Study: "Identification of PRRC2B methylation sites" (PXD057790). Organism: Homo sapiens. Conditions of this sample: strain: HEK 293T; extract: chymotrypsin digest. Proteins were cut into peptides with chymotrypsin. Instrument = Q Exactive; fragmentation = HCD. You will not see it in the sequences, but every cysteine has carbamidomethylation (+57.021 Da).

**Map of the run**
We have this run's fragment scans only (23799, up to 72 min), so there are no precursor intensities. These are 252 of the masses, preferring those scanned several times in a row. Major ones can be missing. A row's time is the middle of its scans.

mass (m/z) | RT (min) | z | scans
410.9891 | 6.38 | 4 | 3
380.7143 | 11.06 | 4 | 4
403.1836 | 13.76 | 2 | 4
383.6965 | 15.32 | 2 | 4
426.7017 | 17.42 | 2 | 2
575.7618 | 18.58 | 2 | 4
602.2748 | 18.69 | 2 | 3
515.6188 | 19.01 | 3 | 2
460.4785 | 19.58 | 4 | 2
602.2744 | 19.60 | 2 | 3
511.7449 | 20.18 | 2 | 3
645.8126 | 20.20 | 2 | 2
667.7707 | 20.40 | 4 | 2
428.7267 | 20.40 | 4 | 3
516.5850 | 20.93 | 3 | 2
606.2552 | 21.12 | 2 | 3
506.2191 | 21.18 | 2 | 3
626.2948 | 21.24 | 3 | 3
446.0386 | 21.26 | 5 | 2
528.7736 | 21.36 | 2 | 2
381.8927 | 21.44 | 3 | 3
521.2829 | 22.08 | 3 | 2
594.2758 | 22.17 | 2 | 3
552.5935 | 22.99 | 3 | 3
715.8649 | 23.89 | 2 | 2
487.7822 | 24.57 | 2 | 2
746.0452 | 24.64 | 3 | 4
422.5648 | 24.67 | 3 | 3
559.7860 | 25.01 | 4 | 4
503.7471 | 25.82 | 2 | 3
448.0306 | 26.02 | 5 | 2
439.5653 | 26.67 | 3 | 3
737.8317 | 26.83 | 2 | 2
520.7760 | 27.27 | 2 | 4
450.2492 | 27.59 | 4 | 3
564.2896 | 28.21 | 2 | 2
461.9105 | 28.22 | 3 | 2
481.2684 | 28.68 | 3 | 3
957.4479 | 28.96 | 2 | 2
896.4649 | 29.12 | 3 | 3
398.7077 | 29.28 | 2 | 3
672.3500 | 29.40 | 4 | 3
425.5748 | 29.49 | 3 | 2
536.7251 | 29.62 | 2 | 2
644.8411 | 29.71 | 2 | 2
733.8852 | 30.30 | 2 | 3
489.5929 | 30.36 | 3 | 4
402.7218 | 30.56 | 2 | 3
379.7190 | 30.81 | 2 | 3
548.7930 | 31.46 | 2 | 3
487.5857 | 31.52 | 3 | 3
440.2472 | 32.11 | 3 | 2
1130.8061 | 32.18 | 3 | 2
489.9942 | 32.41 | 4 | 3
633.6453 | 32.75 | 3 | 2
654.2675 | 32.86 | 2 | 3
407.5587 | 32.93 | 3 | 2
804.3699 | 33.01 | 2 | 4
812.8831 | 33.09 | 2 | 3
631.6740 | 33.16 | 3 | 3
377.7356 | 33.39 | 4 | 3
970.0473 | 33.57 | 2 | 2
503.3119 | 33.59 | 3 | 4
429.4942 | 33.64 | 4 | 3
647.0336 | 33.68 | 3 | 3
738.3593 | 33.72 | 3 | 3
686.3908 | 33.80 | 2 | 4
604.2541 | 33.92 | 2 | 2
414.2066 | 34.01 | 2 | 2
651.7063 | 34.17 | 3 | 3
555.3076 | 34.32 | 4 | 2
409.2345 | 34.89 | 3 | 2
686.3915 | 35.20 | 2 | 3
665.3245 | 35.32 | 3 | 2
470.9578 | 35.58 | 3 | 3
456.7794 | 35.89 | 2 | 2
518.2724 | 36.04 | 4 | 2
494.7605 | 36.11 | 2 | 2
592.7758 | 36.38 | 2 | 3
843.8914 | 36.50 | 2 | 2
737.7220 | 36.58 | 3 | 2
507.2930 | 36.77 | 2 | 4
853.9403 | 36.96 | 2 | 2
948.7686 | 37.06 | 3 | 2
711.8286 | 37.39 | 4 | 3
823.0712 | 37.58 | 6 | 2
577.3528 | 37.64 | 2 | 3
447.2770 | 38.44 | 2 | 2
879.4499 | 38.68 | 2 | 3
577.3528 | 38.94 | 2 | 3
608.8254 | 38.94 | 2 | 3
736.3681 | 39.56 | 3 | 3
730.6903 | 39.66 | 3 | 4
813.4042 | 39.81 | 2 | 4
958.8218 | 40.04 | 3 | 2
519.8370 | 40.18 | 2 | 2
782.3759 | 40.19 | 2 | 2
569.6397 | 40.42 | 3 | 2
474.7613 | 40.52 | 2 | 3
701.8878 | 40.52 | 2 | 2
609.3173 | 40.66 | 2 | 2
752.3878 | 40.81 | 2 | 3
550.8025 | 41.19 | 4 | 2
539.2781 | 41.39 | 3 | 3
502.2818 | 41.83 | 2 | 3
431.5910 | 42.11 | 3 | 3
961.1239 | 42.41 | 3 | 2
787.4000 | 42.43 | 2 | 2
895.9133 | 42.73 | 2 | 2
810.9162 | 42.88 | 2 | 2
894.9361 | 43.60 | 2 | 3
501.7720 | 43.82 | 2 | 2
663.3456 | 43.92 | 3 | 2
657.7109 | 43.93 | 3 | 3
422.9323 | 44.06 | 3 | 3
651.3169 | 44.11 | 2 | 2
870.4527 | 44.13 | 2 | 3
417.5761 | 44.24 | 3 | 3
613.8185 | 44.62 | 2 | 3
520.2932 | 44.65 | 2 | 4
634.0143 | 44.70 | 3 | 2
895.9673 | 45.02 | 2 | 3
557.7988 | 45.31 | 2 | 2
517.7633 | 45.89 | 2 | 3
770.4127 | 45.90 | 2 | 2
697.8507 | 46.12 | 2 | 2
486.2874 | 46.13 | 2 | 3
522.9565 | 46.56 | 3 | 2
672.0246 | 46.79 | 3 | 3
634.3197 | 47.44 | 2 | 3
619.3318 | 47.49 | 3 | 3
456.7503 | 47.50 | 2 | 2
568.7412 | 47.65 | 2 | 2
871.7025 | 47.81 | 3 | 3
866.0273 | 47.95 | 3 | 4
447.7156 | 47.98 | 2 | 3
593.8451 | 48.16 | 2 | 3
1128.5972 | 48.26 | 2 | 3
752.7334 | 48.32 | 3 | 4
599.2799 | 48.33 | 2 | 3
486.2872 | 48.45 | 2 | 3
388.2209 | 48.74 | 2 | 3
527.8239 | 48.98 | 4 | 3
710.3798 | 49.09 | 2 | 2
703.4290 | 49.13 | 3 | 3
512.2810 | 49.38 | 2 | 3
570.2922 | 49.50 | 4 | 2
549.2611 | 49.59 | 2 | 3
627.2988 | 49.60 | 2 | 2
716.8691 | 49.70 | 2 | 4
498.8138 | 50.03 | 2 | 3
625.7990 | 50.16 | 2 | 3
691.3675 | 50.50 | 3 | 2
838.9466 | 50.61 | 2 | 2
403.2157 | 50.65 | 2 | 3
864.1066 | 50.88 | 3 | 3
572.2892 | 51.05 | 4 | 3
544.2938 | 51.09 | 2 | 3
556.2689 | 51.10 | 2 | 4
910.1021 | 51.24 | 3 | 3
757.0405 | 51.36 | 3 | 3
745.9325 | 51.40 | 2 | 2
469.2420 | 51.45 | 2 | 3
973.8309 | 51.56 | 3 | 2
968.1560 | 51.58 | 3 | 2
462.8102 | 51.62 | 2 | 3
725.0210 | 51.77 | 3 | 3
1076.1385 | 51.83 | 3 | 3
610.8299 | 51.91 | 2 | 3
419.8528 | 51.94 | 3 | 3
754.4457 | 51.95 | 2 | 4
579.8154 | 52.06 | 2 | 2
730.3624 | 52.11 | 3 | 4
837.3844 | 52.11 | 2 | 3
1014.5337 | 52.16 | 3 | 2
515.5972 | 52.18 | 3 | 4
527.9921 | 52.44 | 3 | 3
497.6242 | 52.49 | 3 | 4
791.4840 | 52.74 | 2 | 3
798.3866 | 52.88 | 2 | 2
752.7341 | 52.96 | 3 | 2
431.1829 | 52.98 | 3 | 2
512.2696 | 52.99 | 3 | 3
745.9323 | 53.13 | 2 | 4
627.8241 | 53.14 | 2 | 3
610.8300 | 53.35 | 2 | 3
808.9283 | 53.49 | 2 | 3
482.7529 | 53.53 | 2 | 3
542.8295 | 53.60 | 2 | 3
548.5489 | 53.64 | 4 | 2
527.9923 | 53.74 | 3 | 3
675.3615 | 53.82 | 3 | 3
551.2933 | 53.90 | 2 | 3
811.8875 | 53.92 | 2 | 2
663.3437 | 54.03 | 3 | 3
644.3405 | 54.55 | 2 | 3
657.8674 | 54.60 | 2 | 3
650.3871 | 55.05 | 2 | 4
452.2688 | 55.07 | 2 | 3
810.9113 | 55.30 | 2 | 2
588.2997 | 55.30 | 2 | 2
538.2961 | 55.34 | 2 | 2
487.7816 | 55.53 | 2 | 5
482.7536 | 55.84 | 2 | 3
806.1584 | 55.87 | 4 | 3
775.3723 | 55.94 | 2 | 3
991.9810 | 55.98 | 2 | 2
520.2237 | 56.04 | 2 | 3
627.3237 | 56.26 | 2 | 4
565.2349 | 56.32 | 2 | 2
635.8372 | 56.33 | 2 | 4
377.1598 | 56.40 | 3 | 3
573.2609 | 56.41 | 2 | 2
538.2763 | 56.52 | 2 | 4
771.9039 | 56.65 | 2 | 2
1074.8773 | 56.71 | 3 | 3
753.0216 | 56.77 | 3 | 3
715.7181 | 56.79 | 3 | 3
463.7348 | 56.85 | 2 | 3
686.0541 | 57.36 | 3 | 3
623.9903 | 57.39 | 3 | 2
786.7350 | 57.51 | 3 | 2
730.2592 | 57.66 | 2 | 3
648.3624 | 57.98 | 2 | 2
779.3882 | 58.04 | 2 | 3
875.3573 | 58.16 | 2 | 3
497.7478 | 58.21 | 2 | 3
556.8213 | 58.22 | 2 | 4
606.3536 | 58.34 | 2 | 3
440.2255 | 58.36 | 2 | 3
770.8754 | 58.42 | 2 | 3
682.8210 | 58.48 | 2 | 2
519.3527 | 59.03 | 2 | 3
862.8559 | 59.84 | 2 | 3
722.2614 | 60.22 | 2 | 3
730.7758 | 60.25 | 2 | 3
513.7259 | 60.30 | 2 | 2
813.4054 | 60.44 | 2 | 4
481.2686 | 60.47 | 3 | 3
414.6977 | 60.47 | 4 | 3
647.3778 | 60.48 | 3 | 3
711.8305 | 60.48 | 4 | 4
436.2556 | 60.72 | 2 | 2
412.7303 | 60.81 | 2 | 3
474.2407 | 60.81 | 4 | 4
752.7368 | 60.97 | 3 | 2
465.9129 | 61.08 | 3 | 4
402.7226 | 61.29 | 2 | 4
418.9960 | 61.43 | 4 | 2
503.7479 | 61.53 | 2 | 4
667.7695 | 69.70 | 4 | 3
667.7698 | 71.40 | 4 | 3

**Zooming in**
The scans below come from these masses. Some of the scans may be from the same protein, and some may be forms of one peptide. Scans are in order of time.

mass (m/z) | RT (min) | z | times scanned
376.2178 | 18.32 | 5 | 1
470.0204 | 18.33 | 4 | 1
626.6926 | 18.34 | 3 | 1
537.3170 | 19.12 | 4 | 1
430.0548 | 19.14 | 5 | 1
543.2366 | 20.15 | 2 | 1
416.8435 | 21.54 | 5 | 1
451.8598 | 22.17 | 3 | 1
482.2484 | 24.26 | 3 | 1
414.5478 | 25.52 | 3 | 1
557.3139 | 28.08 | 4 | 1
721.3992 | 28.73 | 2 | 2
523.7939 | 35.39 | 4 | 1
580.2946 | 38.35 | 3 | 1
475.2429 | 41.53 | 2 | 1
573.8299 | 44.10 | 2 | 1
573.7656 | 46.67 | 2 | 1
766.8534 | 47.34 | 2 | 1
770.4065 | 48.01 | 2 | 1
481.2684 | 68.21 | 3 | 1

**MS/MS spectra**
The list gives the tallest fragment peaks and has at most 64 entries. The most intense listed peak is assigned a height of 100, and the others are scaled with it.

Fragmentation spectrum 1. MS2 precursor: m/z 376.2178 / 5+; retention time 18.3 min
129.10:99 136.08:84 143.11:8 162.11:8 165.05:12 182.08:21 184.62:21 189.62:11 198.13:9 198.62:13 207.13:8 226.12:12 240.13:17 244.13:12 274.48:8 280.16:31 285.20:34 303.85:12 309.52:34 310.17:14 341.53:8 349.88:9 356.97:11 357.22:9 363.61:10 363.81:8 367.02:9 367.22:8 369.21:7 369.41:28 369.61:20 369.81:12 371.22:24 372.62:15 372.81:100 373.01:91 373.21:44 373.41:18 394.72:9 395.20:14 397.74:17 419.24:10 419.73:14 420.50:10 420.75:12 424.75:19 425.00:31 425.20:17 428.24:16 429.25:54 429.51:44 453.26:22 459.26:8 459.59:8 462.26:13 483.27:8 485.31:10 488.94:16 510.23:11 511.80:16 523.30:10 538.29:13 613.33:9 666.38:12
Candidates: {"RKQAEKNVEKKIDKY": "99%"}
Source protein: Large ribosomal subunit protein uL13 (RPL13A, P40429)
Annotated peaks:
129.10 99 ?
136.08 84 immonium Y
143.11 8 b2++
162.11 8 ?
165.05 12 ?
182.08 21 y1+
184.62 21 ?
189.62 11 ?
198.13 9 b3-H2O++
198.62 13 b3-NH3++
207.13 8 b3++
226.12 12 ?
240.13 17 ?
244.13 12 ?
274.48 8 ?
280.16 31 ?
285.20 34 b2+
303.85 12 ?
309.52 34 ?
310.17 14 y2+
341.53 8 y8+++
349.88 9 ?
356.97 11 ?
357.22 9 ?
363.61 10 ?
363.81 8 ?
367.02 9 ?
367.22 8 ?
369.21 7 ?
369.41 28 ?
369.61 20 ?
369.81 12 ?
371.22 24 b6++
372.62 15 precursor-H2O^5
372.81 100 precursor-NH3^5
373.01 91 precursor-NH3^5 isotope
373.21 44 precursor-NH3^5 2nd isotope
373.41 18 precursor-NH3^5 3rd isotope
394.72 9 ?
395.20 14 ?
397.74 17 y6++
419.24 10 b7-H2O++
419.73 14 b7-NH3++
420.50 10 ?
420.75 12 ?
424.75 19 ?
425.00 31 ?
425.20 17 y3+
428.24 16 b7++
429.25 54 ?
429.51 44 ?
453.26 22 y7-H2O++
459.26 8 ?
459.59 8 ?
462.26 13 y7++
483.27 8 ?
485.31 10 int. VEKK
488.94 16 y12+++
510.23 11 ?
511.80 16 y8++
523.30 10 b13+++
538.29 13 y4+
613.33 9 ?
666.38 12 y5+

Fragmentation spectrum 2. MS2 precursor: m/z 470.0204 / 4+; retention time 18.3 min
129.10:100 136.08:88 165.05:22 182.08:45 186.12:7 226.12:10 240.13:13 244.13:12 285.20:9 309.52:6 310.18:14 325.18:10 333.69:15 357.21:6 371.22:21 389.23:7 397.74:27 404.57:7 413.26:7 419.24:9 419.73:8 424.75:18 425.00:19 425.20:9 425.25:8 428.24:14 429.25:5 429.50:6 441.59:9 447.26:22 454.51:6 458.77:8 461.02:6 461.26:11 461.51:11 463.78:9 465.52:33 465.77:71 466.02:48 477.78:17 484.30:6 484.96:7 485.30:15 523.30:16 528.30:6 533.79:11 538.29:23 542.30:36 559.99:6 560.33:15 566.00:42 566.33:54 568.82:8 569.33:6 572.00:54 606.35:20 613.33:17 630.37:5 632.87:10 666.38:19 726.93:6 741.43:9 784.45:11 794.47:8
The same neutral mass as scan 1, in a different charge state and at about the same time. Recurring here: scan 1's b7++, b13+++, y1+, y2+, y3+, y4+, y5+ and y6++.
Candidates: {"RKQAEKNVEKKIDKY": "99%"}
Source protein: Large ribosomal subunit protein uL13 (RPL13A, P40429)
Annotated peaks:
129.10 100 ?
136.08 88 immonium Y
165.05 22 ?
182.08 45 y1+
186.12 7 ?
226.12 10 ?
240.13 13 ?
244.13 12 int. DK
285.20 9 b2+
309.52 6 ?
310.18 14 y2+
325.18 10 y5-NH3++
333.69 15 y5++
357.21 6 int. VEK
371.22 21 b6++
389.23 7 y6-NH3++
397.74 27 y6++
404.57 7 b10+++
413.26 7 b3+
419.24 9 b7-H2O++
419.73 8 b7-NH3++
424.75 18 ?
425.00 19 ?
425.20 9 y3+
425.25 8 ?
428.24 14 b7++
429.25 5 ?
429.50 6 ?
441.59 9 ?
447.26 22 b11+++
454.51 6 ?
458.77 8 ?
461.02 6 ?
461.26 11 ?
461.51 11 ?
463.78 9 ?
465.52 33 precursor-H2O++++
465.77 71 precursor-NH3++++
466.02 48 precursor-NH3++++ isotope
477.78 17 b8++
484.30 6 b4+
484.96 7 b12+++
485.30 15 int. VEKK
523.30 16 b13+++
528.30 6 ?
533.79 11 b9-NH3++
538.29 23 y4+
542.30 36 b9++
559.99 6 ?
560.33 15 ?
566.00 42 b14+++
566.33 54 b14+++ isotope
568.82 8 y9++
569.33 6 ?
572.00 54 ?
606.35 20 b10++
613.33 17 ?
630.37 5 ?
632.87 10 y10++
666.38 19 y5+
726.93 6 b12++
741.43 9 b6+
784.45 11 b13++
794.47 8 y6+

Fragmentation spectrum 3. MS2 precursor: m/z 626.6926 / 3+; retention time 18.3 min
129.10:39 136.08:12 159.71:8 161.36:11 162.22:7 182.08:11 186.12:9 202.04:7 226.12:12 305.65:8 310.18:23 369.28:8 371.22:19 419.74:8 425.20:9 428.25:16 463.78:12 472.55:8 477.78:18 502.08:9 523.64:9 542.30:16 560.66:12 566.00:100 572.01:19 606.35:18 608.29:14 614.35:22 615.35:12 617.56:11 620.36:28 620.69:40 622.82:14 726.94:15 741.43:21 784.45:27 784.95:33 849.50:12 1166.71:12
Candidates: {"RKQAEKNVEKKIDKY isolated at M+1": "99%"}
Source protein: Large ribosomal subunit protein uL13 (RPL13A, P40429)
Annotated peaks:
129.10 39 ?
136.08 12 immonium Y
159.71 8 ?
161.36 11 ?
162.22 7 ?
182.08 11 y1+
186.12 9 ?
202.04 7 ?
226.12 12 ?
305.65 8 ?
310.18 23 y2+
369.28 8 ?
371.22 19 b6++
419.74 8 b7-NH3++
425.20 9 y3+
428.25 16 b7++
463.78 12 ?
472.55 8 ?
477.78 18 b8++
502.08 9 ?
523.64 9 ?
542.30 16 b9++
560.66 12 ?
566.00 100 ?
572.01 19 ?
606.35 18 b10++
608.29 14 ?
614.35 22 ?
615.35 12 ?
617.56 11 ?
620.36 28 precursor-H2O+++
620.69 40 precursor-NH3+++
622.82 14 ?
726.94 15 b12++
741.43 21 b6+
784.45 27 b13++
784.95 33 b13++ isotope
849.50 12 ?
1166.71 12 ?

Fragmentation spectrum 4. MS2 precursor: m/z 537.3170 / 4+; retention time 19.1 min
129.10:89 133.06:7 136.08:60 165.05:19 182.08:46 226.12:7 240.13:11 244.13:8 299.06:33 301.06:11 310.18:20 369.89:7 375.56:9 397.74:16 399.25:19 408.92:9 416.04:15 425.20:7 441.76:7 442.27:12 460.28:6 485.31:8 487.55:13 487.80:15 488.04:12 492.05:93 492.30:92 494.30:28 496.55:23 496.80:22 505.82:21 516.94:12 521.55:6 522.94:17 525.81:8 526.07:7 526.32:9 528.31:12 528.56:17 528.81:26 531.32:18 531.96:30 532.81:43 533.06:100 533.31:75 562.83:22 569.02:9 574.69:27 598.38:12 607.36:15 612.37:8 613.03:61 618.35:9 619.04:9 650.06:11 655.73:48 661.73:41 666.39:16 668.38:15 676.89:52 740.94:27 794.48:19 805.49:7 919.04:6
Against scan 1, the neutral mass is about 269.19 Da heavier. Recurring here: scan 1's y1+, y2+, y3+, y5+ and y6++. Shifted by that mass, divided by the ion's charge: scan 1's b6++ to 505.82 (b8++ here), b7++ to 562.83 (b9++ here), b13+++ to 613.03 (b15+++ here).
Candidates: {"RLRKQAEKNVEKKIDKY": "99%"}
Source protein: Large ribosomal subunit protein uL13 (RPL13A, P40429)
Annotated peaks:
129.10 89 ?
133.06 7 ?
136.08 60 immonium Y
165.05 19 ?
182.08 46 y1+
226.12 7 ?
240.13 11 ?
244.13 8 int. DK
299.06 33 ?
301.06 11 ?
310.18 20 y2+
369.89 7 ?
375.56 9 b9+++
397.74 16 y6++
399.25 19 ?
408.92 9 ?
416.04 15 ?
425.20 7 y3+
441.76 7 b7++
442.27 12 ?
460.28 6 ?
485.31 8 int. VEKK
487.55 13 ?
487.80 15 ?
488.04 12 ?
492.05 93 ?
492.30 92 ?
494.30 28 b12+++
496.55 23 ?
496.80 22 b8-H2O++
505.82 21 b8++
516.94 12 ?
521.55 6 ?
522.94 17 ?
525.81 8 ?
526.07 7 ?
526.32 9 ?
528.31 12 ?
528.56 17 ?
528.81 26 ?
531.32 18 ?
531.96 30 ?
532.81 43 precursor-H2O++++
533.06 100 precursor-NH3++++
533.31 75 precursor-NH3++++ isotope
562.83 22 b9++
569.02 9 ?
574.69 27 b14+++
598.38 12 ?
607.36 15 ?
612.37 8 b10++
613.03 61 b15+++
618.35 9 ?
619.04 9 ?
650.06 11 ?
655.73 48 b16+++
661.73 41 ?
666.39 16 y5+
668.38 15 b11-NH3++
676.89 52 b11++
740.94 27 b12++
794.48 19 y6+
805.49 7 ?
919.04 6 b15++

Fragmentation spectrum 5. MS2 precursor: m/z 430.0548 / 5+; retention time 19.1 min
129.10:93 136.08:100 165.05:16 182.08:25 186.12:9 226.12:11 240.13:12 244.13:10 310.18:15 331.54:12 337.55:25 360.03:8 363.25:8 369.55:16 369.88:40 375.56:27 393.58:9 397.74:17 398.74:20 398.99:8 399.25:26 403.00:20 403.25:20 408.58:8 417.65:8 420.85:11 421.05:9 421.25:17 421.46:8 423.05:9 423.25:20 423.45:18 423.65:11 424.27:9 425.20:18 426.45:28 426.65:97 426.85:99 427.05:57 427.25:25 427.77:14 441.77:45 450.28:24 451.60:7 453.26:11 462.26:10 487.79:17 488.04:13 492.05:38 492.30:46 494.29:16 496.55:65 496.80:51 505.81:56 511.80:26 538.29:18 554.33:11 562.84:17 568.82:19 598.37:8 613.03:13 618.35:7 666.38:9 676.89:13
Same neutral mass as scan 4, in a different charge state and at about the same time. Recurring here: scan 4's b11++, b12+++, b15+++, y1+, y2+, y3+, y5+ and y6++.
Candidates: {"RLRKQAEKNVEKKIDKY": "99%"}
Source protein: Large ribosomal subunit protein uL13 (RPL13A, P40429)
Annotated peaks:
129.10 93 ?
136.08 100 immonium Y
165.05 16 ?
182.08 25 y1+
186.12 9 ?
226.12 11 ?
240.13 12 ?
244.13 10 int. DK
310.18 15 y2+
331.54 12 ?
337.55 25 b8+++
360.03 8 ?
363.25 8 ?
369.55 16 ?
369.88 40 ?
375.56 27 b9+++
393.58 9 ?
397.74 17 y6++
398.74 20 ?
398.99 8 ?
399.25 26 ?
403.00 20 ?
403.25 20 ?
408.58 8 b10+++
417.65 8 ?
420.85 11 ?
421.05 9 ?
421.25 17 ?
421.46 8 ?
423.05 9 ?
423.25 20 ?
423.45 18 ?
423.65 11 ?
424.27 9 ?
425.20 18 y3+
426.45 28 precursor-H2O^5
426.65 97 precursor-NH3^5
426.85 99 precursor-NH3^5 isotope
427.05 57 precursor-NH3^5 2nd isotope
427.25 25 precursor-NH3^5 3rd isotope
427.77 14 ?
441.77 45 b7++
450.28 24 ?
451.60 7 b11+++
453.26 11 y7-H2O++
462.26 10 y7++
487.79 17 ?
488.04 13 ?
492.05 38 ?
492.30 46 ?
494.29 16 b12+++
496.55 65 ?
496.80 51 ?
505.81 56 b8++
511.80 26 y8++
538.29 18 y4+
554.33 11 b9-NH3++
562.84 17 b9++
568.82 19 y9++
598.37 8 ?
613.03 13 b15+++
618.35 7 ?
666.38 9 y5+
676.89 13 b11++

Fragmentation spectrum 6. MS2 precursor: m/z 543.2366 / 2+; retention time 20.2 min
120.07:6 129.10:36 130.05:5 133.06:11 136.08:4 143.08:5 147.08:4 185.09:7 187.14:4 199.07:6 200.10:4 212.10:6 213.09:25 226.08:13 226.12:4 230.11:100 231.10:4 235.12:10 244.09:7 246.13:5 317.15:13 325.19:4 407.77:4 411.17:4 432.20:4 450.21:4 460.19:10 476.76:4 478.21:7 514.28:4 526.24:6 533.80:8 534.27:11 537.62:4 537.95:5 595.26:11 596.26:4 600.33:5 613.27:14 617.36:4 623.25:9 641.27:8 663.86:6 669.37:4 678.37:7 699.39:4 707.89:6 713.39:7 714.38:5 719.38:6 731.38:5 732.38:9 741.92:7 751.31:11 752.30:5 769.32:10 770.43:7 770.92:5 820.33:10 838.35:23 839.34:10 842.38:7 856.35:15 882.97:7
Candidates: {"ENPHYQSPN": "99%"}
Source protein: Ribosome biogenesis protein BRX1 homolog (BRIX1, Q8TDN6)
Annotated peaks:
120.07 6 ?
129.10 36 ?
130.05 5 ?
133.06 11 y1+
136.08 4 immonium Y
143.08 5 ?
147.08 4 ?
185.09 7 int. SP
187.14 4 ?
199.07 6 ?
200.10 4 ?
212.10 6 y2-H2O+
213.09 25 y2-NH3+
226.08 13 b2-H2O+
226.12 4 ?
230.11 100 y2+
231.10 4 ?
235.12 10 int. PH
244.09 7 b2+
246.13 5 ?
317.15 13 y3+
325.19 4 ?
407.77 4 ?
411.17 4 ?
432.20 4 ?
450.21 4 a4+
460.19 10 b4-H2O+
476.76 4 ?
478.21 7 b4+
514.28 4 ?
526.24 6 int. PHYQ
533.80 8 ?
534.27 11 ?
537.62 4 ?
537.95 5 ?
595.26 11 ?
596.26 4 ?
600.33 5 ?
613.27 14 a5+
617.36 4 ?
623.25 9 b5-H2O+
641.27 8 b5+
663.86 6 ?
669.37 4 ?
678.37 7 ?
699.39 4 ?
707.89 6 ?
713.39 7 ?
714.38 5 ?
719.38 6 ?
731.38 5 ?
732.38 9 ?
741.92 7 ?
751.31 11 b6-H2O+
752.30 5 b6-NH3+
769.32 10 b6+
770.43 7 ?
770.92 5 ?
820.33 10 ?
838.35 23 b7-H2O+
839.34 10 b7-NH3+
842.38 7 y7+
856.35 15 b7+
882.97 7 ?

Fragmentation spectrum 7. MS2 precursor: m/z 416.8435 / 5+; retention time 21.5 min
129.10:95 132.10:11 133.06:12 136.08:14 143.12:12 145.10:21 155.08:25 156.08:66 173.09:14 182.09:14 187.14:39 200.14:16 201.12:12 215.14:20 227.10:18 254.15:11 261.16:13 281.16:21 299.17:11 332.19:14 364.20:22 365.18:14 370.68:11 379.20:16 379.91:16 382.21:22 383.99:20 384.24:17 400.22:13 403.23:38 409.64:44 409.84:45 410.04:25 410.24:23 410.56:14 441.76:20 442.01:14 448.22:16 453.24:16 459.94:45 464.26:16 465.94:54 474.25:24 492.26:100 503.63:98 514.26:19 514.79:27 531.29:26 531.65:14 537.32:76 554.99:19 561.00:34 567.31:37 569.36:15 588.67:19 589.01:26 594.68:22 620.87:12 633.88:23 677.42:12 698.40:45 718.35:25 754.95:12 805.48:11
Candidates: {"QAVTATLEEKRKEKAKIH": "90%"}
Source protein: Large ribosomal subunit protein uL13 (RPL13A, P40429) (or a close relative)
Annotated peaks:
129.10 95 ?
132.10 11 ?
133.06 12 ?
136.08 14 ?
143.12 12 ?
145.10 21 ?
155.08 25 ?
156.08 66 y1+
173.09 14 ?
182.09 14 b2-H2O+
187.14 39 ?
200.14 16 ?
201.12 12 ?
215.14 20 ?
227.10 18 ?
254.15 11 ?
261.16 13 ?
281.16 21 b3-H2O+
299.17 11 b3+
332.19 14 ?
364.20 22 ?
365.18 14 ?
370.68 11 ?
379.20 16 ?
379.91 16 y9+++
382.21 22 b4-H2O+
383.99 20 ?
384.24 17 ?
400.22 13 b4+
403.23 38 ?
409.64 44 ?
409.84 45 ?
410.04 25 ?
410.24 23 ?
410.56 14 ?
441.76 20 ?
442.01 14 ?
448.22 16 ?
453.24 16 b5-H2O+
459.94 45 ?
464.26 16 ?
465.94 54 y11+++
474.25 24 ?
492.26 100 ?
503.63 98 y12+++
514.26 19 ?
514.79 27 ?
531.29 26 ?
531.65 14 ?
537.32 76 y13+++
554.99 19 ?
561.00 34 y14+++
567.31 37 ?
569.36 15 y9++
588.67 19 ?
589.01 26 ?
594.68 22 y15+++
620.87 12 ?
633.88 23 y10++
677.42 12 ?
698.40 45 y11++
718.35 25 ?
754.95 12 y12++
805.48 11 y13++

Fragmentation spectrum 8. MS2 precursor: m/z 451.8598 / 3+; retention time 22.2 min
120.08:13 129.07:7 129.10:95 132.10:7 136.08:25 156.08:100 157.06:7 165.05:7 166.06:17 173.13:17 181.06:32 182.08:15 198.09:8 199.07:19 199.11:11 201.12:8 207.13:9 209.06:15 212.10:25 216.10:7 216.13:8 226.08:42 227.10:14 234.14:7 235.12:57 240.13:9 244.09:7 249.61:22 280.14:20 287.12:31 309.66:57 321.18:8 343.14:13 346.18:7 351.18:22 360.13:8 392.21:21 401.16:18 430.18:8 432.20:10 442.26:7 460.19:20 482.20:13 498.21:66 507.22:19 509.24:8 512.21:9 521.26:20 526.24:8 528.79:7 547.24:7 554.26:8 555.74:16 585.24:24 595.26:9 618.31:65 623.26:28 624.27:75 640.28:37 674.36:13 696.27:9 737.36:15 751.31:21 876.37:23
Compared with scan 6, this peptide measures about 268.10 Da heavier. Recurring here: that scan's b2+. Moved by the same mass: scan 6's y1+ to 401.16 (y3+ here), y2+ to 498.21 (y4+ here), y3+ to 585.24 (y5+ here).
Candidates: {"ENPHYQSPNMH": "99%"}
Source protein: Ribosome biogenesis protein BRX1 homolog (BRIX1, Q8TDN6)
Annotated peaks:
120.08 13 ?
129.07 7 ?
129.10 95 ?
132.10 7 ?
136.08 25 immonium Y
156.08 100 y1+
157.06 7 ?
165.05 7 ?
166.06 17 ?
173.13 17 ?
181.06 32 ?
182.08 15 ?
198.09 8 ?
199.07 19 ?
199.11 11 ?
201.12 8 ?
207.13 9 ?
209.06 15 ?
212.10 25 ?
216.10 7 a2+
216.13 8 ?
226.08 42 b2-H2O+
227.10 14 ?
234.14 7 ?
235.12 57 ?
240.13 9 ?
244.09 7 b2+
249.61 22 y4++
280.14 20 ?
287.12 31 y2+
309.66 57 ?
321.18 8 ?
343.14 13 int. PNM
346.18 7 ?
351.18 22 ?
360.13 8 ?
392.21 21 ?
401.16 18 y3+
430.18 8 y7-NH3++
432.20 10 ?
442.26 7 ?
460.19 20 b4-H2O+
482.20 13 ?
498.21 66 y4+
507.22 19 y8++
509.24 8 ?
512.21 9 ?
521.26 20 ?
526.24 8 int. PHYQ
528.79 7 ?
547.24 7 ?
554.26 8 ?
555.74 16 y9++
585.24 24 y5+
595.26 9 ?
618.31 65 ?
623.26 28 b5-H2O+
624.27 75 ?
640.28 37 ?
674.36 13 ?
696.27 9 y6-NH3+
737.36 15 ?
751.31 21 b6-H2O+
876.37 23 y7+

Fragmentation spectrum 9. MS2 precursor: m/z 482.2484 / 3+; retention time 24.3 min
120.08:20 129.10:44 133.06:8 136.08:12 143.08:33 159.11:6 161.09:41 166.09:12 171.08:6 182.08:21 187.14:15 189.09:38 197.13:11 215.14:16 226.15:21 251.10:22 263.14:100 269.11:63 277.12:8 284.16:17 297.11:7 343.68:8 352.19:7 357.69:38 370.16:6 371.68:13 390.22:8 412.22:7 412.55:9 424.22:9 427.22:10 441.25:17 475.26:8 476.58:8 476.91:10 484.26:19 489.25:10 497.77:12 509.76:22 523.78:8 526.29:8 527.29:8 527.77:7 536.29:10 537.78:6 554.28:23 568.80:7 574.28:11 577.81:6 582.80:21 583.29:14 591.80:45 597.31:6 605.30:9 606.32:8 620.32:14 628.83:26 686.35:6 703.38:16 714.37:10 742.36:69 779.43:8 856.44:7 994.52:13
Candidates: {"STPRYHPKSQPF": "99%"}
Source protein: Ribosome biogenesis protein BRX1 homolog (BRIX1, Q8TDN6)
Annotated peaks:
120.08 20 immonium F
129.10 44 ?
133.06 8 ?
136.08 12 immonium Y
143.08 33 ?
159.11 6 ?
161.09 41 a2+
166.09 12 y1+
171.08 6 b2-H2O+
182.08 21 ?
187.14 15 ?
189.09 38 b2+
197.13 11 ?
215.14 16 ?
226.15 21 int. PK
251.10 22 ?
263.14 100 y2+
269.11 63 ?
277.12 8 ?
284.16 17 ?
297.11 7 ?
343.68 8 y6-NH3++
352.19 7 y6++
357.69 38 ?
370.16 6 ?
371.68 13 b6++
390.22 8 ?
412.22 7 ?
412.55 9 ?
424.22 9 ?
427.22 10 ?
441.25 17 int. PKSQ
475.26 8 b8-H2O++
476.58 8 ?
476.91 10 ?
484.26 19 b8++
489.25 10 ?
497.77 12 ?
509.76 22 ?
523.78 8 ?
526.29 8 ?
527.29 8 ?
527.77 7 b9++
536.29 10 ?
537.78 6 ?
554.28 23 int. PRYH
568.80 7 ?
574.28 11 ?
577.81 6 ?
582.80 21 b10-H2O++
583.29 14 b10-NH3++
591.80 45 b10++
597.31 6 ?
605.30 9 b5+
606.32 8 y5+
620.32 14 y10-NH3++
628.83 26 y10++
686.35 6 y6-NH3+
703.38 16 y6+
714.37 10 a6+
742.36 69 b6+
779.43 8 int. PRYHPK
856.44 7 ?
994.52 13 ?

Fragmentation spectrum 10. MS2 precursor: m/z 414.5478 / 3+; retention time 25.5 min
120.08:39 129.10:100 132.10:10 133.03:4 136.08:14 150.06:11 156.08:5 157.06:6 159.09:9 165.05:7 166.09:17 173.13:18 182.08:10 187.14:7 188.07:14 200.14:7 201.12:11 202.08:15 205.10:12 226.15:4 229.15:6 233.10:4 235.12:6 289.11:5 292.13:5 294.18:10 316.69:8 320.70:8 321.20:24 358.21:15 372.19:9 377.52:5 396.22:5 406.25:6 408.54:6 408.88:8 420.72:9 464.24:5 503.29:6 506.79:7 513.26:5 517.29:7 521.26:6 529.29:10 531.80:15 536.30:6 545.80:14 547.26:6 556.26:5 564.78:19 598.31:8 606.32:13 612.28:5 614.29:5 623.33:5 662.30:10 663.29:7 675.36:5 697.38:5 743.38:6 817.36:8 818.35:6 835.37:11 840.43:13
Candidates: {"LSNSPHGPSAKF": "99%"}
Source protein: Ribosome biogenesis protein BRX1 homolog (BRIX1, Q8TDN6)
Annotated peaks:
120.08 39 immonium F
129.10 100 ?
132.10 10 ?
133.03 4 ?
136.08 14 ?
150.06 11 ?
156.08 5 ?
157.06 6 ?
159.09 9 ?
165.05 7 ?
166.09 17 y1+
173.13 18 a2+
182.08 10 ?
187.14 7 ?
188.07 14 ?
200.14 7 ?
201.12 11 b2+
202.08 15 ?
205.10 12 ?
226.15 4 ?
229.15 6 ?
233.10 4 ?
235.12 6 ?
289.11 5 int. SNS
292.13 5 ?
294.18 10 y2+
316.69 8 ?
320.70 8 ?
321.20 24 ?
358.21 15 ?
372.19 9 y7++
377.52 5 ?
396.22 5 ?
406.25 6 ?
408.54 6 precursor-H2O+++
408.88 8 ?
420.72 9 y8++
464.24 5 y9++
503.29 6 ?
506.79 7 ?
513.26 5 ?
517.29 7 ?
521.26 6 y10++
529.29 10 ?
531.80 15 ?
536.30 6 ?
545.80 14 ?
547.26 6 int. PHGPSA
556.26 5 y11-NH3++
564.78 19 y11++
598.31 8 ?
606.32 13 y6+
612.28 5 ?
614.29 5 ?
623.33 5 ?
662.30 10 ?
663.29 7 ?
675.36 5 ?
697.38 5 ?
743.38 6 y7+
817.36 8 ?
818.35 6 ?
835.37 11 ?
840.43 13 y8+

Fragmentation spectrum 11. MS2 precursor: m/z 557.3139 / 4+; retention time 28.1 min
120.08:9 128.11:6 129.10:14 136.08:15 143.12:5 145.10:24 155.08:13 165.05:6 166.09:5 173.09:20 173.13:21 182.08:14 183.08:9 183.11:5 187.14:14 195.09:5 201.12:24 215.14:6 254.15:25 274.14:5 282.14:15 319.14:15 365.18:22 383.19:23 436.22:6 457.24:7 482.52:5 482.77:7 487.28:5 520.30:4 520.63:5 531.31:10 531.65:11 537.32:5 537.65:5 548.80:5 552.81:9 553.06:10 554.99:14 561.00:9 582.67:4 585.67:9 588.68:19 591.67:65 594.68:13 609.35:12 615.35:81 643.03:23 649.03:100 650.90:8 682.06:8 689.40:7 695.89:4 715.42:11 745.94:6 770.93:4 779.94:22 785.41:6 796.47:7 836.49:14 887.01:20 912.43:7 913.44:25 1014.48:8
Candidates: {"[Gln->pyro-Glu]-QAVTATLEEKRKEKAKIHY": "99%"}
Source protein: Large ribosomal subunit protein uL13 (RPL13A, P40429) (or a close relative)
Annotated peaks:
120.08 9 ?
128.11 6 ?
129.10 14 ?
136.08 15 immonium Y
143.12 5 ?
145.10 24 int. TA-CO
155.08 13 a2+
165.05 6 ?
166.09 5 ?
173.09 20 int. TA
173.13 21 int. VT-CO
182.08 14 y1+
183.08 9 b2+
183.11 5 int. VT-H2O
187.14 14 int. TL-CO
195.09 5 ?
201.12 24 int. VT
215.14 6 int. TL
254.15 25 a3+
274.14 5 int. TAT
282.14 15 b3+
319.14 15 y2+
365.18 22 b4-H2O+
383.19 23 b4+
436.22 6 b5-H2O+
457.24 7 ?
482.52 5 ?
482.77 7 ?
487.28 5 ?
520.30 4 y12+++
520.63 5 y12+++ isotope
531.31 10 ?
531.65 11 ?
537.32 5 ?
537.65 5 ?
548.80 5 ?
552.81 9 precursor-H2O++++
553.06 10 precursor-NH3++++
554.99 14 ?
561.00 9 ?
582.67 4 ?
585.67 9 ?
588.68 19 ?
591.67 65 y14+++
594.68 13 ?
609.35 12 ?
615.35 81 y15+++
643.03 23 ?
649.03 100 y16+++
650.90 8 y10++
682.06 8 y17+++
689.40 7 ?
695.89 4 ?
715.42 11 y11++
745.94 6 ?
770.93 4 y12-H2O++
779.94 22 y12++
785.41 6 ?
796.47 7 ?
836.49 14 y13++
887.01 20 y14++
912.43 7 ?
913.44 25 ?
1014.48 8 ?

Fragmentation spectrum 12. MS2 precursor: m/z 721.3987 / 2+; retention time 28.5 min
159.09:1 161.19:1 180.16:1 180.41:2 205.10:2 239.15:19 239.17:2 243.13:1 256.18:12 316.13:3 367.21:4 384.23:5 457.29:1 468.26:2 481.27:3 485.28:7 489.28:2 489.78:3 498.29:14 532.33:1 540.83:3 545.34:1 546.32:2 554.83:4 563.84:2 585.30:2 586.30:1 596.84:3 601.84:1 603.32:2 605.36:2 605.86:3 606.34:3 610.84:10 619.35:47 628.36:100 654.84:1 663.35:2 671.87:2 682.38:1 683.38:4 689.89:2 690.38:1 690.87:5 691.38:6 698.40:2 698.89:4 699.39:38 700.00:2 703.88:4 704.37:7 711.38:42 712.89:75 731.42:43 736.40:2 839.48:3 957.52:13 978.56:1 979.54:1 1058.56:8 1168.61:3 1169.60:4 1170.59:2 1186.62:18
Candidates: {"VRQTPEKRLEW": "99%"}
Annotated peaks:
159.09 1 immonium W
161.19 1 ?
180.16 1 ?
180.41 2 ?
205.10 2 y1+
239.15 19 b2-NH3+
239.17 2 ?
243.13 1 int. LE
256.18 12 b2+
316.13 3 y2-H2O+
367.21 4 b3-NH3+
384.23 5 b3+
457.29 1 ?
468.26 2 b4-NH3+
481.27 3 ?
485.28 7 b4+
489.28 2 b8-H2O++
489.78 3 b8-NH3++
498.29 14 b8++
532.33 1 ?
540.83 3 ?
545.34 1 ?
546.32 2 b9-NH3++
554.83 4 b9++
563.84 2 ?
585.30 2 ?
586.30 1 y4-NH3+
596.84 3 ?
601.84 1 ?
603.32 2 y4+
605.36 2 ?
605.86 3 ?
606.34 3 ?
610.84 10 b10-NH3++
619.35 47 b10++
628.36 100 ?
654.84 1 ?
663.35 2 y10-NH3++
671.87 2 y10++
682.38 1 ?
683.38 4 a6+
689.89 2 ?
690.38 1 ?
690.87 5 ?
691.38 6 ?
698.40 2 ?
698.89 4 ?
699.39 38 ?
700.00 2 ?
703.88 4 ?
704.37 7 ?
711.38 42 b6+
712.89 75 precursor-NH3++
731.42 43 y5+
736.40 2 ?
839.48 3 b7+
957.52 13 y7+
978.56 1 ?
979.54 1 ?
1058.56 8 y8+
1168.61 3 y9-H2O+
1169.60 4 y9-NH3+
1170.59 2 ?
1186.62 18 y9+

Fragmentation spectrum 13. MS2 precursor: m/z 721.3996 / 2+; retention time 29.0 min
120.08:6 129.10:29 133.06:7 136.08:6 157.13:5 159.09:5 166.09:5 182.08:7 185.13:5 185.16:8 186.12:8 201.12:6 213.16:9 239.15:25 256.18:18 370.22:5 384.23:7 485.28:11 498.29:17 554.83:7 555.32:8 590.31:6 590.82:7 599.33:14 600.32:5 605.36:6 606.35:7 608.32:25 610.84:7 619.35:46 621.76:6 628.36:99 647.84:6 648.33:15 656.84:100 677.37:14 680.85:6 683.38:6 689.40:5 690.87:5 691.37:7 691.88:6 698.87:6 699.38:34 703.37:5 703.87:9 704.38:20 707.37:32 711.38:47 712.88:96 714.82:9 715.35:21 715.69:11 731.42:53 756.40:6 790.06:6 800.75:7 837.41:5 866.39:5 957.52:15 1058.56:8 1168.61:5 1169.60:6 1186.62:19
The same precursor as scan 12 and at about the same time. The peaks in common include that scan's b6+, b8++, b9++, b10++, y5+, y7+, y8+ and y9+.
Candidates: {"VRQTPEKRLEW": "99%"}
Annotated peaks:
120.08 6 ?
129.10 29 ?
133.06 7 ?
136.08 6 ?
157.13 5 ?
159.09 5 immonium W
166.09 5 ?
182.08 7 ?
185.13 5 ?
185.16 8 ?
186.12 8 ?
201.12 6 ?
213.16 9 ?
239.15 25 b2-NH3+
256.18 18 b2+
370.22 5 ?
384.23 7 b3+
485.28 11 b4+
498.29 17 b8++
554.83 7 b9++
555.32 8 ?
590.31 6 ?
590.82 7 ?
599.33 14 ?
600.32 5 ?
605.36 6 ?
606.35 7 ?
608.32 25 ?
610.84 7 b10-NH3++
619.35 46 b10++
621.76 6 ?
628.36 99 ?
647.84 6 ?
648.33 15 ?
656.84 100 ?
677.37 14 ?
680.85 6 ?
683.38 6 a6+
689.40 5 ?
690.87 5 ?
691.37 7 ?
691.88 6 ?
698.87 6 ?
699.38 34 ?
703.37 5 ?
703.87 9 ?
704.38 20 ?
707.37 32 ?
711.38 47 b6+
712.88 96 precursor-NH3++
714.82 9 ?
715.35 21 ?
715.69 11 ?
731.42 53 y5+
756.40 6 ?
790.06 6 ?
800.75 7 ?
837.41 5 ?
866.39 5 ?
957.52 15 y7+
1058.56 8 y8+
1168.61 5 y9-H2O+
1169.60 6 y9-H2O+ isotope
1186.62 19 y9+

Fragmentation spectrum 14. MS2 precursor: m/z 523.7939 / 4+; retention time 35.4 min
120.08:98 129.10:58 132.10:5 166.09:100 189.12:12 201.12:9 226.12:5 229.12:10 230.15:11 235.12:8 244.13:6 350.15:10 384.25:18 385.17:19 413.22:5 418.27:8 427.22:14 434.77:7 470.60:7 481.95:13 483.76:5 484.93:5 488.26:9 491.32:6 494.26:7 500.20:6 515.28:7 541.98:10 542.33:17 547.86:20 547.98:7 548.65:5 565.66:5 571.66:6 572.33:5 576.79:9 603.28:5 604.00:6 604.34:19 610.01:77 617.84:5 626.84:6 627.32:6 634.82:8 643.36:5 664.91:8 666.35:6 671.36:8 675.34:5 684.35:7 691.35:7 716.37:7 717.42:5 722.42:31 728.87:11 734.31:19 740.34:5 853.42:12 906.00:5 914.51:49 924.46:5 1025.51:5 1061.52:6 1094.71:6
Candidates: {"RKKEPKTLLPHDPTADVF": "99%"}
Source protein: Ribosome biogenesis protein BRX1 homolog (BRIX1, Q8TDN6)
Annotated peaks:
120.08 98 immonium F
129.10 58 ?
132.10 5 ?
166.09 100 y1+
189.12 12 ?
201.12 9 ?
226.12 5 ?
229.12 10 ?
230.15 11 int. KT
235.12 8 int. PH
244.13 6 ?
350.15 10 int. PHD
384.25 18 b6++
385.17 19 int. DPTA
413.22 5 ?
418.27 8 ?
427.22 14 ?
434.77 7 b7++
470.60 7 ?
481.95 13 b12+++
483.76 5 ?
484.93 5 ?
488.26 9 ?
491.32 6 b8++
494.26 7 ?
500.20 6 ?
515.28 7 ?
541.98 10 ?
542.33 17 ?
547.86 20 b9++
547.98 7 b14+++
548.65 5 ?
565.66 5 ?
571.66 6 b15+++
572.33 5 ?
576.79 9 ?
603.28 5 ?
604.00 6 ?
604.34 19 ?
610.01 77 b16+++
617.84 5 ?
626.84 6 ?
627.32 6 ?
634.82 8 ?
643.36 5 ?
664.91 8 b11++
666.35 6 ?
671.36 8 ?
675.34 5 ?
684.35 7 ?
691.35 7 ?
716.37 7 ?
717.42 5 ?
722.42 31 b12++
728.87 11 ?
734.31 19 ?
740.34 5 ?
853.42 12 ?
906.00 5 b16-NH3++
914.51 49 b16++
924.46 5 ?
1025.51 5 ?
1061.52 6 ?
1094.71 6 b9+

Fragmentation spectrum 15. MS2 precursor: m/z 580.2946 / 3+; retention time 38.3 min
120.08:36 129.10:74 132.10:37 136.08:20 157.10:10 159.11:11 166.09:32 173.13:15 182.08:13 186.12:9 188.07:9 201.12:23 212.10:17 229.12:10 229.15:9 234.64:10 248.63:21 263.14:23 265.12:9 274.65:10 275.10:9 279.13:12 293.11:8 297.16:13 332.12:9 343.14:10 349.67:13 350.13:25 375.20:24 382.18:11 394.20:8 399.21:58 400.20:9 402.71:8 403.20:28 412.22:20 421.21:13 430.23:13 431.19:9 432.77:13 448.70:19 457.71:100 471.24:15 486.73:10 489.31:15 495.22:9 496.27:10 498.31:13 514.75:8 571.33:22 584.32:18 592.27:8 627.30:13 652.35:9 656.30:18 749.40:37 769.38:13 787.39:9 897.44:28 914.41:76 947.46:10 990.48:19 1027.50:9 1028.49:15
Candidates: {"QRNPPPNADPNMKLF": "99%"}
Source protein: Far upstream element-binding protein 1 (FUBP1, Q96AE4)
Annotated peaks:
120.08 36 immonium F
129.10 74 ?
132.10 37 ?
136.08 20 ?
157.10 10 ?
159.11 11 ?
166.09 32 y1+
173.13 15 ?
182.08 13 ?
186.12 9 ?
188.07 9 ?
201.12 23 ?
212.10 17 ?
229.12 10 ?
229.15 9 ?
234.64 10 ?
248.63 21 b4++
263.14 23 ?
265.12 9 ?
274.65 10 ?
275.10 9 ?
279.13 12 ?
293.11 8 ?
297.16 13 b5++
332.12 9 ?
343.14 10 int. PNM
349.67 13 ?
350.13 25 ?
375.20 24 y6++
382.18 11 b3-NH3+
394.20 8 ?
399.21 58 b3+
400.20 9 ?
402.71 8 b7++
403.20 28 ?
412.22 20 ?
421.21 13 ?
430.23 13 ?
431.19 9 ?
432.77 13 ?
448.70 19 ?
457.71 100 ?
471.24 15 int. PNMK
486.73 10 b9-H2O++
489.31 15 ?
495.22 9 int. PPNAD
496.27 10 b4+
498.31 13 ?
514.75 8 ?
571.33 22 ?
584.32 18 int. PNMKL
592.27 8 int. PPPNAD
627.30 13 ?
652.35 9 y5+
656.30 18 ?
749.40 37 y6+
769.38 13 ?
787.39 9 b14++
897.44 28 ?
914.41 76 ?
947.46 10 ?
990.48 19 b9+
1027.50 9 ?
1028.49 15 ?

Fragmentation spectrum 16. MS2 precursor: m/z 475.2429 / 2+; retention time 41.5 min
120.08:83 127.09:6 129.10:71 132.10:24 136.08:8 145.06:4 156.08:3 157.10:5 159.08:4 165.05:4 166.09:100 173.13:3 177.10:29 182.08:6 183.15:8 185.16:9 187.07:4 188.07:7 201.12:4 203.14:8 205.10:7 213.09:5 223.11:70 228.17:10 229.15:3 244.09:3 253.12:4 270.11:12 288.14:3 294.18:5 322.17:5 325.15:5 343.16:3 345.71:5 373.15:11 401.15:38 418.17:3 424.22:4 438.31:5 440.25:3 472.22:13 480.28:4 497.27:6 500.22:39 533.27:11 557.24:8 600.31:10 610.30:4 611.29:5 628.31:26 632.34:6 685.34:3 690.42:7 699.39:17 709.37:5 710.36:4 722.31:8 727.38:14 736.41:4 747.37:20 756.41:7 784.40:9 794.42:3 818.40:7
Candidates: {"KVPDGMVGF": "99%"}
Source protein: Far upstream element-binding protein 1 (FUBP1, Q96AE4)
Annotated peaks:
120.08 83 immonium F
127.09 6 ?
129.10 71 int. VG-CO
132.10 24 ?
136.08 8 ?
145.06 4 ?
156.08 3 ?
157.10 5 int. VG
159.08 4 ?
165.05 4 ?
166.09 100 y1+
173.13 3 ?
177.10 29 ?
182.08 6 ?
183.15 8 ?
185.16 9 ?
187.07 4 ?
188.07 7 ?
201.12 4 ?
203.14 8 ?
205.10 7 y2-H2O+
213.09 5 int. PD
223.11 70 y2+
228.17 10 b2+
229.15 3 ?
244.09 3 ?
253.12 4 ?
270.11 12 int. PDG
288.14 3 int. GMV
294.18 5 ?
322.17 5 y3+
325.15 5 ?
343.16 3 ?
345.71 5 ?
373.15 11 ?
401.15 38 int. PDGM
418.17 3 ?
424.22 4 ?
438.31 5 ?
440.25 3 b4+
472.22 13 ?
480.28 4 ?
497.27 6 b5+
500.22 39 int. PDGMV
533.27 11 ?
557.24 8 int. PDGMVG
600.31 10 a6+
610.30 4 b6-H2O+
611.29 5 b6-NH3+
628.31 26 b6+
632.34 6 ?
685.34 3 ?
690.42 7 ?
699.39 17 a7+
709.37 5 b7-H2O+
710.36 4 b7-NH3+
722.31 8 y7+
727.38 14 b7+
736.41 4 ?
747.37 20 ?
756.41 7 a8+
784.40 9 b8+
794.42 3 ?
818.40 7 ?

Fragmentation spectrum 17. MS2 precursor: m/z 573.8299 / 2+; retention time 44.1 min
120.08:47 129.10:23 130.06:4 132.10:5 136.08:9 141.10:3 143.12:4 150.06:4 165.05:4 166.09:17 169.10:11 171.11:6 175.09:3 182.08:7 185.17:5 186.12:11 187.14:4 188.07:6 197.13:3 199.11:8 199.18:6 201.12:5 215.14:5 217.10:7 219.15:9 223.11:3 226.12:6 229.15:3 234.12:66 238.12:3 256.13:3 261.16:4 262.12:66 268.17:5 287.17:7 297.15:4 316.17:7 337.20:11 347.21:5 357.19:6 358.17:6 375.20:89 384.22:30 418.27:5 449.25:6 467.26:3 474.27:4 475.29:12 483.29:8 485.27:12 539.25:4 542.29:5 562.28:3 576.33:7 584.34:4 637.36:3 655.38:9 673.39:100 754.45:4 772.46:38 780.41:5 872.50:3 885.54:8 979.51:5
Candidates: {"NFIVPTGKTGL": "99%"}
Source protein: Far upstream element-binding protein 1 (FUBP1, Q96AE4)
Annotated peaks:
120.08 47 immonium F
129.10 23 ?
130.06 4 ?
132.10 5 y1+
136.08 9 ?
141.10 3 ?
143.12 4 ?
150.06 4 ?
165.05 4 ?
166.09 17 ?
169.10 11 ?
171.11 6 y2-H2O+
175.09 3 ?
182.08 7 ?
185.17 5 ?
186.12 11 int. GK
187.14 4 ?
188.07 6 ?
197.13 3 int. VP
199.11 8 int. PT
199.18 6 ?
201.12 5 ?
215.14 5 ?
217.10 7 ?
219.15 9 ?
223.11 3 ?
226.12 6 ?
229.15 3 ?
234.12 66 a2+
238.12 3 int. PTG-H2O
256.13 3 int. PTG
261.16 4 int. FI
262.12 66 b2+
268.17 5 ?
287.17 7 int. TGK
297.15 4 ?
316.17 7 ?
337.20 11 y7++
347.21 5 a3+
357.19 6 b3-H2O+
358.17 6 b3-NH3+
375.20 89 b3+
384.22 30 int. PTGK
418.27 5 y4+
449.25 6 ?
467.26 3 ?
474.27 4 b4+
475.29 12 y5+
483.29 8 ?
485.27 12 int. PTGKT
539.25 4 ?
542.29 5 int. PTGKTG
562.28 3 ?
576.33 7 y6+
584.34 4 ?
637.36 3 ?
655.38 9 y7-H2O+
673.39 100 y7+
754.45 4 y8-H2O+
772.46 38 y8+
780.41 5 ?
872.50 3 ?
885.54 8 y9+
979.51 5 ?

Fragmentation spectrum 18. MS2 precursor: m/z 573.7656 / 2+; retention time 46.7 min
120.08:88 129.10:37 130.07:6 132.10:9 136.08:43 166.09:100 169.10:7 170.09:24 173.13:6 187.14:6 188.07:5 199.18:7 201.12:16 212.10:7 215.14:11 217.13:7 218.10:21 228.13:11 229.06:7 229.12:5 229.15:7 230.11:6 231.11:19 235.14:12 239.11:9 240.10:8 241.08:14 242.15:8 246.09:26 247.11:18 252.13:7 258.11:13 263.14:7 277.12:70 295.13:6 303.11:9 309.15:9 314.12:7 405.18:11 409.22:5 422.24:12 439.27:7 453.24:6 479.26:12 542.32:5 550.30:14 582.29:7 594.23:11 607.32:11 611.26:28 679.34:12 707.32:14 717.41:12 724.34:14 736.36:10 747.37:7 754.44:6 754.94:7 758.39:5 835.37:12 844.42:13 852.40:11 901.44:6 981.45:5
Candidates: {"NMGPPGGLQEF": "99%"}
Source protein: Far upstream element-binding protein 1 (FUBP1, Q96AE4)
Annotated peaks:
120.08 88 immonium F
129.10 37 ?
130.07 6 ?
132.10 9 ?
136.08 43 ?
166.09 100 y1+
169.10 7 ?
170.09 24 ?
173.13 6 ?
187.14 6 ?
188.07 5 ?
199.18 7 ?
201.12 16 ?
212.10 7 int. PGG
215.14 11 ?
217.13 7 ?
218.10 21 a2+
228.13 11 int. GGL
229.06 7 b2-NH3+
229.12 5 ?
229.15 7 ?
230.11 6 int. QE-CO
231.11 19 ?
235.14 12 ?
239.11 9 ?
240.10 8 int. QE-H2O
241.08 14 ?
242.15 8 int. LQ
246.09 26 b2+
247.11 18 ?
252.13 7 int. GPP
258.11 13 int. QE
263.14 7 ?
277.12 70 y2-H2O+
295.13 6 y2+
303.11 9 b3+
309.15 9 int. GPPG
314.12 7 ?
405.18 11 y3-H2O+
409.22 5 ?
422.24 12 int. PPGGL
439.27 7 ?
453.24 6 int. PGGLQ
479.26 12 ?
542.32 5 ?
550.30 14 int. PPGGLQ
582.29 7 int. PGGLQE
594.23 11 b7-NH3+
607.32 11 ?
611.26 28 b7+
679.34 12 ?
707.32 14 b8-NH3+
717.41 12 ?
724.34 14 b8+
736.36 10 ?
747.37 7 y7+
754.44 6 ?
754.94 7 ?
758.39 5 ?
835.37 12 b9-NH3+
844.42 13 y8+
852.40 11 b9+
901.44 6 y9+
981.45 5 b10+

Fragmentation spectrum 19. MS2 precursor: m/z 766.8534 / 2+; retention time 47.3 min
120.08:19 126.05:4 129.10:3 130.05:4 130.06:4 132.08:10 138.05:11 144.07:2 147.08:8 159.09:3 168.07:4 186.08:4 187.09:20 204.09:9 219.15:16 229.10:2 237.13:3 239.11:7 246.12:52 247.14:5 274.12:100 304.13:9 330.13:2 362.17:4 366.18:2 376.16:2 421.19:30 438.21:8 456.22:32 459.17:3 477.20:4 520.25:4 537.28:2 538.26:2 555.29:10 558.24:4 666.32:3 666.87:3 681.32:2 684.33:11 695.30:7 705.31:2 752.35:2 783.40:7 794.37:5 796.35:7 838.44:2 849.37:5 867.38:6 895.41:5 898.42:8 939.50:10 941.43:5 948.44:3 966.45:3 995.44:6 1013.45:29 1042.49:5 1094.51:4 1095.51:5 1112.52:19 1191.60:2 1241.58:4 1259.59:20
Candidates: {"SWFVDDVEVHTAQ": "99%"}
Annotated peaks:
120.08 19 immonium F
126.05 4 ?
129.10 3 ?
130.05 4 y1-NH3+
130.06 4 ?
132.08 10 ?
138.05 11 ?
144.07 2 ?
147.08 8 y1+
159.09 3 immonium W
168.07 4 ?
186.08 4 ?
187.09 20 ?
204.09 9 ?
219.15 16 int. FV-CO
229.10 2 ?
237.13 3 int. VH
239.11 7 int. HT
246.12 52 a2+
247.14 5 int. FV
274.12 100 b2+
304.13 9 ?
330.13 2 int. VDD
362.17 4 int. FVD
366.18 2 int. EVH
376.16 2 ?
421.19 30 b3+
438.21 8 y4-H2O+
456.22 32 y4+
459.17 3 int. DDVE
477.20 4 int. FVDD
520.25 4 b4+
537.28 2 y5-H2O+
538.26 2 y5-NH3+
555.29 10 y5+
558.24 4 ?
666.32 3 y6-H2O+
666.87 3 ?
681.32 2 ?
684.33 11 y6+
695.30 7 ?
705.31 2 ?
752.35 2 ?
783.40 7 y7+
794.37 5 ?
796.35 7 ?
838.44 2 ?
849.37 5 b7+
867.38 6 ?
895.41 5 ?
898.42 8 y8+
939.50 10 ?
941.43 5 ?
948.44 3 ?
966.45 3 ?
995.44 6 y9-H2O+
1013.45 29 y9+
1042.49 5 ?
1094.51 4 y10-H2O+
1095.51 5 ?
1112.52 19 y10+
1191.60 2 ?
1241.58 4 y11-H2O+
1259.59 20 y11+

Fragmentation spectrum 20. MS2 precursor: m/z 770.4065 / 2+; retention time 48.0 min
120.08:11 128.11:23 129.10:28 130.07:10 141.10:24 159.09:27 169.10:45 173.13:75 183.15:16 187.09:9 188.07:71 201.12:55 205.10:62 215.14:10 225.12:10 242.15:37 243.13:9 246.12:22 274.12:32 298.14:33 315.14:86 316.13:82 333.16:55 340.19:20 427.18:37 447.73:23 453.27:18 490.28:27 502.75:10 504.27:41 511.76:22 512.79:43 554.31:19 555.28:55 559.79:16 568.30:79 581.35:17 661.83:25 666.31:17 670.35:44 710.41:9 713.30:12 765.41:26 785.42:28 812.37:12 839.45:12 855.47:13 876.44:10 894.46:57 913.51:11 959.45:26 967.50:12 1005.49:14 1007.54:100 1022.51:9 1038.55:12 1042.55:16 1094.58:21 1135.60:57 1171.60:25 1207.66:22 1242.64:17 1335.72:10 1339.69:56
Candidates: {"VTPAEEKPIEIQW": "99%"}
Source protein: Ribosome biogenesis protein BRX1 homolog (BRIX1, Q8TDN6)
Annotated peaks:
120.08 11 ?
128.11 23 ?
129.10 28 ?
130.07 10 ?
141.10 24 ?
159.09 27 immonium W
169.10 45 ?
173.13 75 a2+
183.15 16 ?
187.09 9 y1-H2O+
188.07 71 ?
201.12 55 b2+
205.10 62 y1+
215.14 10 ?
225.12 10 ?
242.15 37 ?
243.13 9 ?
246.12 22 ?
274.12 32 ?
298.14 33 int. PAE
315.14 86 y2-H2O+
316.13 82 y2-NH3+
333.16 55 y2+
340.19 20 int. PIE
427.18 37 int. PAEE
447.73 23 ?
453.27 18 int. PIEI
490.28 27 ?
502.75 10 ?
504.27 41 ?
511.76 22 ?
512.79 43 ?
554.31 19 ?
555.28 55 int. PAEEK
559.79 16 ?
568.30 79 ?
581.35 17 ?
661.83 25 y11-NH3++
666.31 17 ?
670.35 44 y11++
710.41 9 ?
713.30 12 ?
765.41 26 ?
785.42 28 y6+
812.37 12 ?
839.45 12 ?
855.47 13 ?
876.44 10 ?
894.46 57 ?
913.51 11 y7+
959.45 26 ?
967.50 12 ?
1005.49 14 ?
1007.54 100 ?
1022.51 9 ?
1038.55 12 ?
1042.55 16 y8+
1094.58 21 b10+
1135.60 57 ?
1171.60 25 y9+
1207.66 22 b11+
1242.64 17 y10+
1335.72 10 b12+
1339.69 56 y11+

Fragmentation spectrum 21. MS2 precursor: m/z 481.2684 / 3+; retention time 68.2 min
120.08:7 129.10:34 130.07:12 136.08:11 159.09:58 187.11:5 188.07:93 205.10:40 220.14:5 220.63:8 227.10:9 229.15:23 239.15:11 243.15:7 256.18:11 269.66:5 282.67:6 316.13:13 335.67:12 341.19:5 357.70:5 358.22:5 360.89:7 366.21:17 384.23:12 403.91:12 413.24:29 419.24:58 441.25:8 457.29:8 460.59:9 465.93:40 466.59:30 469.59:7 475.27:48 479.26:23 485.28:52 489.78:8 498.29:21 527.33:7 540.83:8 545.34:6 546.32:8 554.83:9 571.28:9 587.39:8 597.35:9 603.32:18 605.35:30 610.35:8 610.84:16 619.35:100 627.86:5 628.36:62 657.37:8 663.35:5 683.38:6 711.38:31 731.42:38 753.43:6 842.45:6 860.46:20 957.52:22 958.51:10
Same neutral mass as scan 12, in a different charge state, but 40 min later. The peaks in common include scan 12's b6+, b8++, b9++, b10++, y1+, y4+, y5+ and y7+.
Candidates: {"VRQTPEKRLEW": "99%"}
Annotated peaks:
120.08 7 b2-NH3++
129.10 34 ?
130.07 12 ?
136.08 11 ?
159.09 58 immonium W
187.11 5 ?
188.07 93 ?
205.10 40 y1+
220.14 5 ?
220.63 8 ?
227.10 9 int. PE
229.15 23 ?
239.15 11 b2-NH3+
243.15 7 b4++
256.18 11 b2+
269.66 5 ?
282.67 6 b5-H2O++
316.13 13 y2-H2O+
335.67 12 ?
341.19 5 ?
357.70 5 y5-NH3++
358.22 5 ?
360.89 7 ?
366.21 17 y5++
384.23 12 b3+
403.91 12 ?
413.24 29 ?
419.24 58 ?
441.25 8 ?
457.29 8 ?
460.59 9 ?
465.93 40 ?
466.59 30 ?
469.59 7 ?
475.27 48 precursor-H2O+++
479.26 23 y7++
485.28 52 b4+
489.78 8 b8-NH3++
498.29 21 b8++
527.33 7 int. EKRL
540.83 8 ?
545.34 6 ?
546.32 8 b9-NH3++
554.83 9 b9++
571.28 9 ?
587.39 8 ?
597.35 9 ?
603.32 18 y4+
605.35 30 ?
610.35 8 b10-H2O++
610.84 16 b10-NH3++
619.35 100 b10++
627.86 5 ?
628.36 62 ?
657.37 8 ?
663.35 5 y10-NH3++
683.38 6 a6+
711.38 31 b6+
731.42 38 y5+
753.43 6 int. PEKRLE
842.45 6 y6-H2O+
860.46 20 y6+
957.52 22 y7+
958.51 10 ?

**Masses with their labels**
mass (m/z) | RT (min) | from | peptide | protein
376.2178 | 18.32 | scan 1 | RKQAEKNVEKKIDKY | RPL13A
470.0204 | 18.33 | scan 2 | RKQAEKNVEKKIDKY | RPL13A
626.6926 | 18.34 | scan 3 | RKQAEKNVEKKIDKY isolated at M+1 | RPL13A
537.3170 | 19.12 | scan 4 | RLRKQAEKNVEKKIDKY | RPL13A
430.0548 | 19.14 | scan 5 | RLRKQAEKNVEKKIDKY | RPL13A
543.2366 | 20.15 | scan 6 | ENPHYQSPN | BRIX1
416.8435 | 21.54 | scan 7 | QAVTATLEEKRKEKAKIH | RPL13A (or a close relative)
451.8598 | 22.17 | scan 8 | ENPHYQSPNMH | BRIX1
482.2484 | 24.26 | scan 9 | STPRYHPKSQPF | BRIX1
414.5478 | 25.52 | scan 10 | LSNSPHGPSAKF | BRIX1
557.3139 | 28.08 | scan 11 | [Gln->pyro-Glu]-QAVTATLEEKRKEKAKIHY | RPL13A (or a close relative)
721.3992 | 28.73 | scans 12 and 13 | VRQTPEKRLEW | -
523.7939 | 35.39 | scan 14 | RKKEPKTLLPHDPTADVF | BRIX1
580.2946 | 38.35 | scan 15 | QRNPPPNADPNMKLF | FUBP1
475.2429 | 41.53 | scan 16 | KVPDGMVGF | FUBP1
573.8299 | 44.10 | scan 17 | NFIVPTGKTGL | FUBP1
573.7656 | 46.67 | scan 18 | NMGPPGGLQEF | FUBP1
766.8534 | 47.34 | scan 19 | SWFVDDVEVHTAQ | -
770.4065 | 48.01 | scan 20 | VTPAEEKPIEIQW | BRIX1
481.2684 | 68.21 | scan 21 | VRQTPEKRLEW | -

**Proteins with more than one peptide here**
- Scans 1, 2, 3, 4, 5, 7 and 11: 4 peptides of Large ribosomal subunit protein uL13 (RPL13A, P40429). These scans cover residues 150-168 and 176-192 of its 203 residues. 2 of the peptides could also come from a close relative.
- Scans 6, 8, 9, 10, 14 and 20: 6 peptides of Ribosome biogenesis protein BRX1 homolog (BRIX1, Q8TDN6). These scans cover residues 130-141, 190-201, 255-265 and 290-320 of its 353 residues.
- Scans 15, 16, 17 and 18: 4 peptides of Far upstream element-binding protein 1 (FUBP1, Q96AE4). These scans cover residues 106-114, 369-390 and 413-427 of its 644 residues.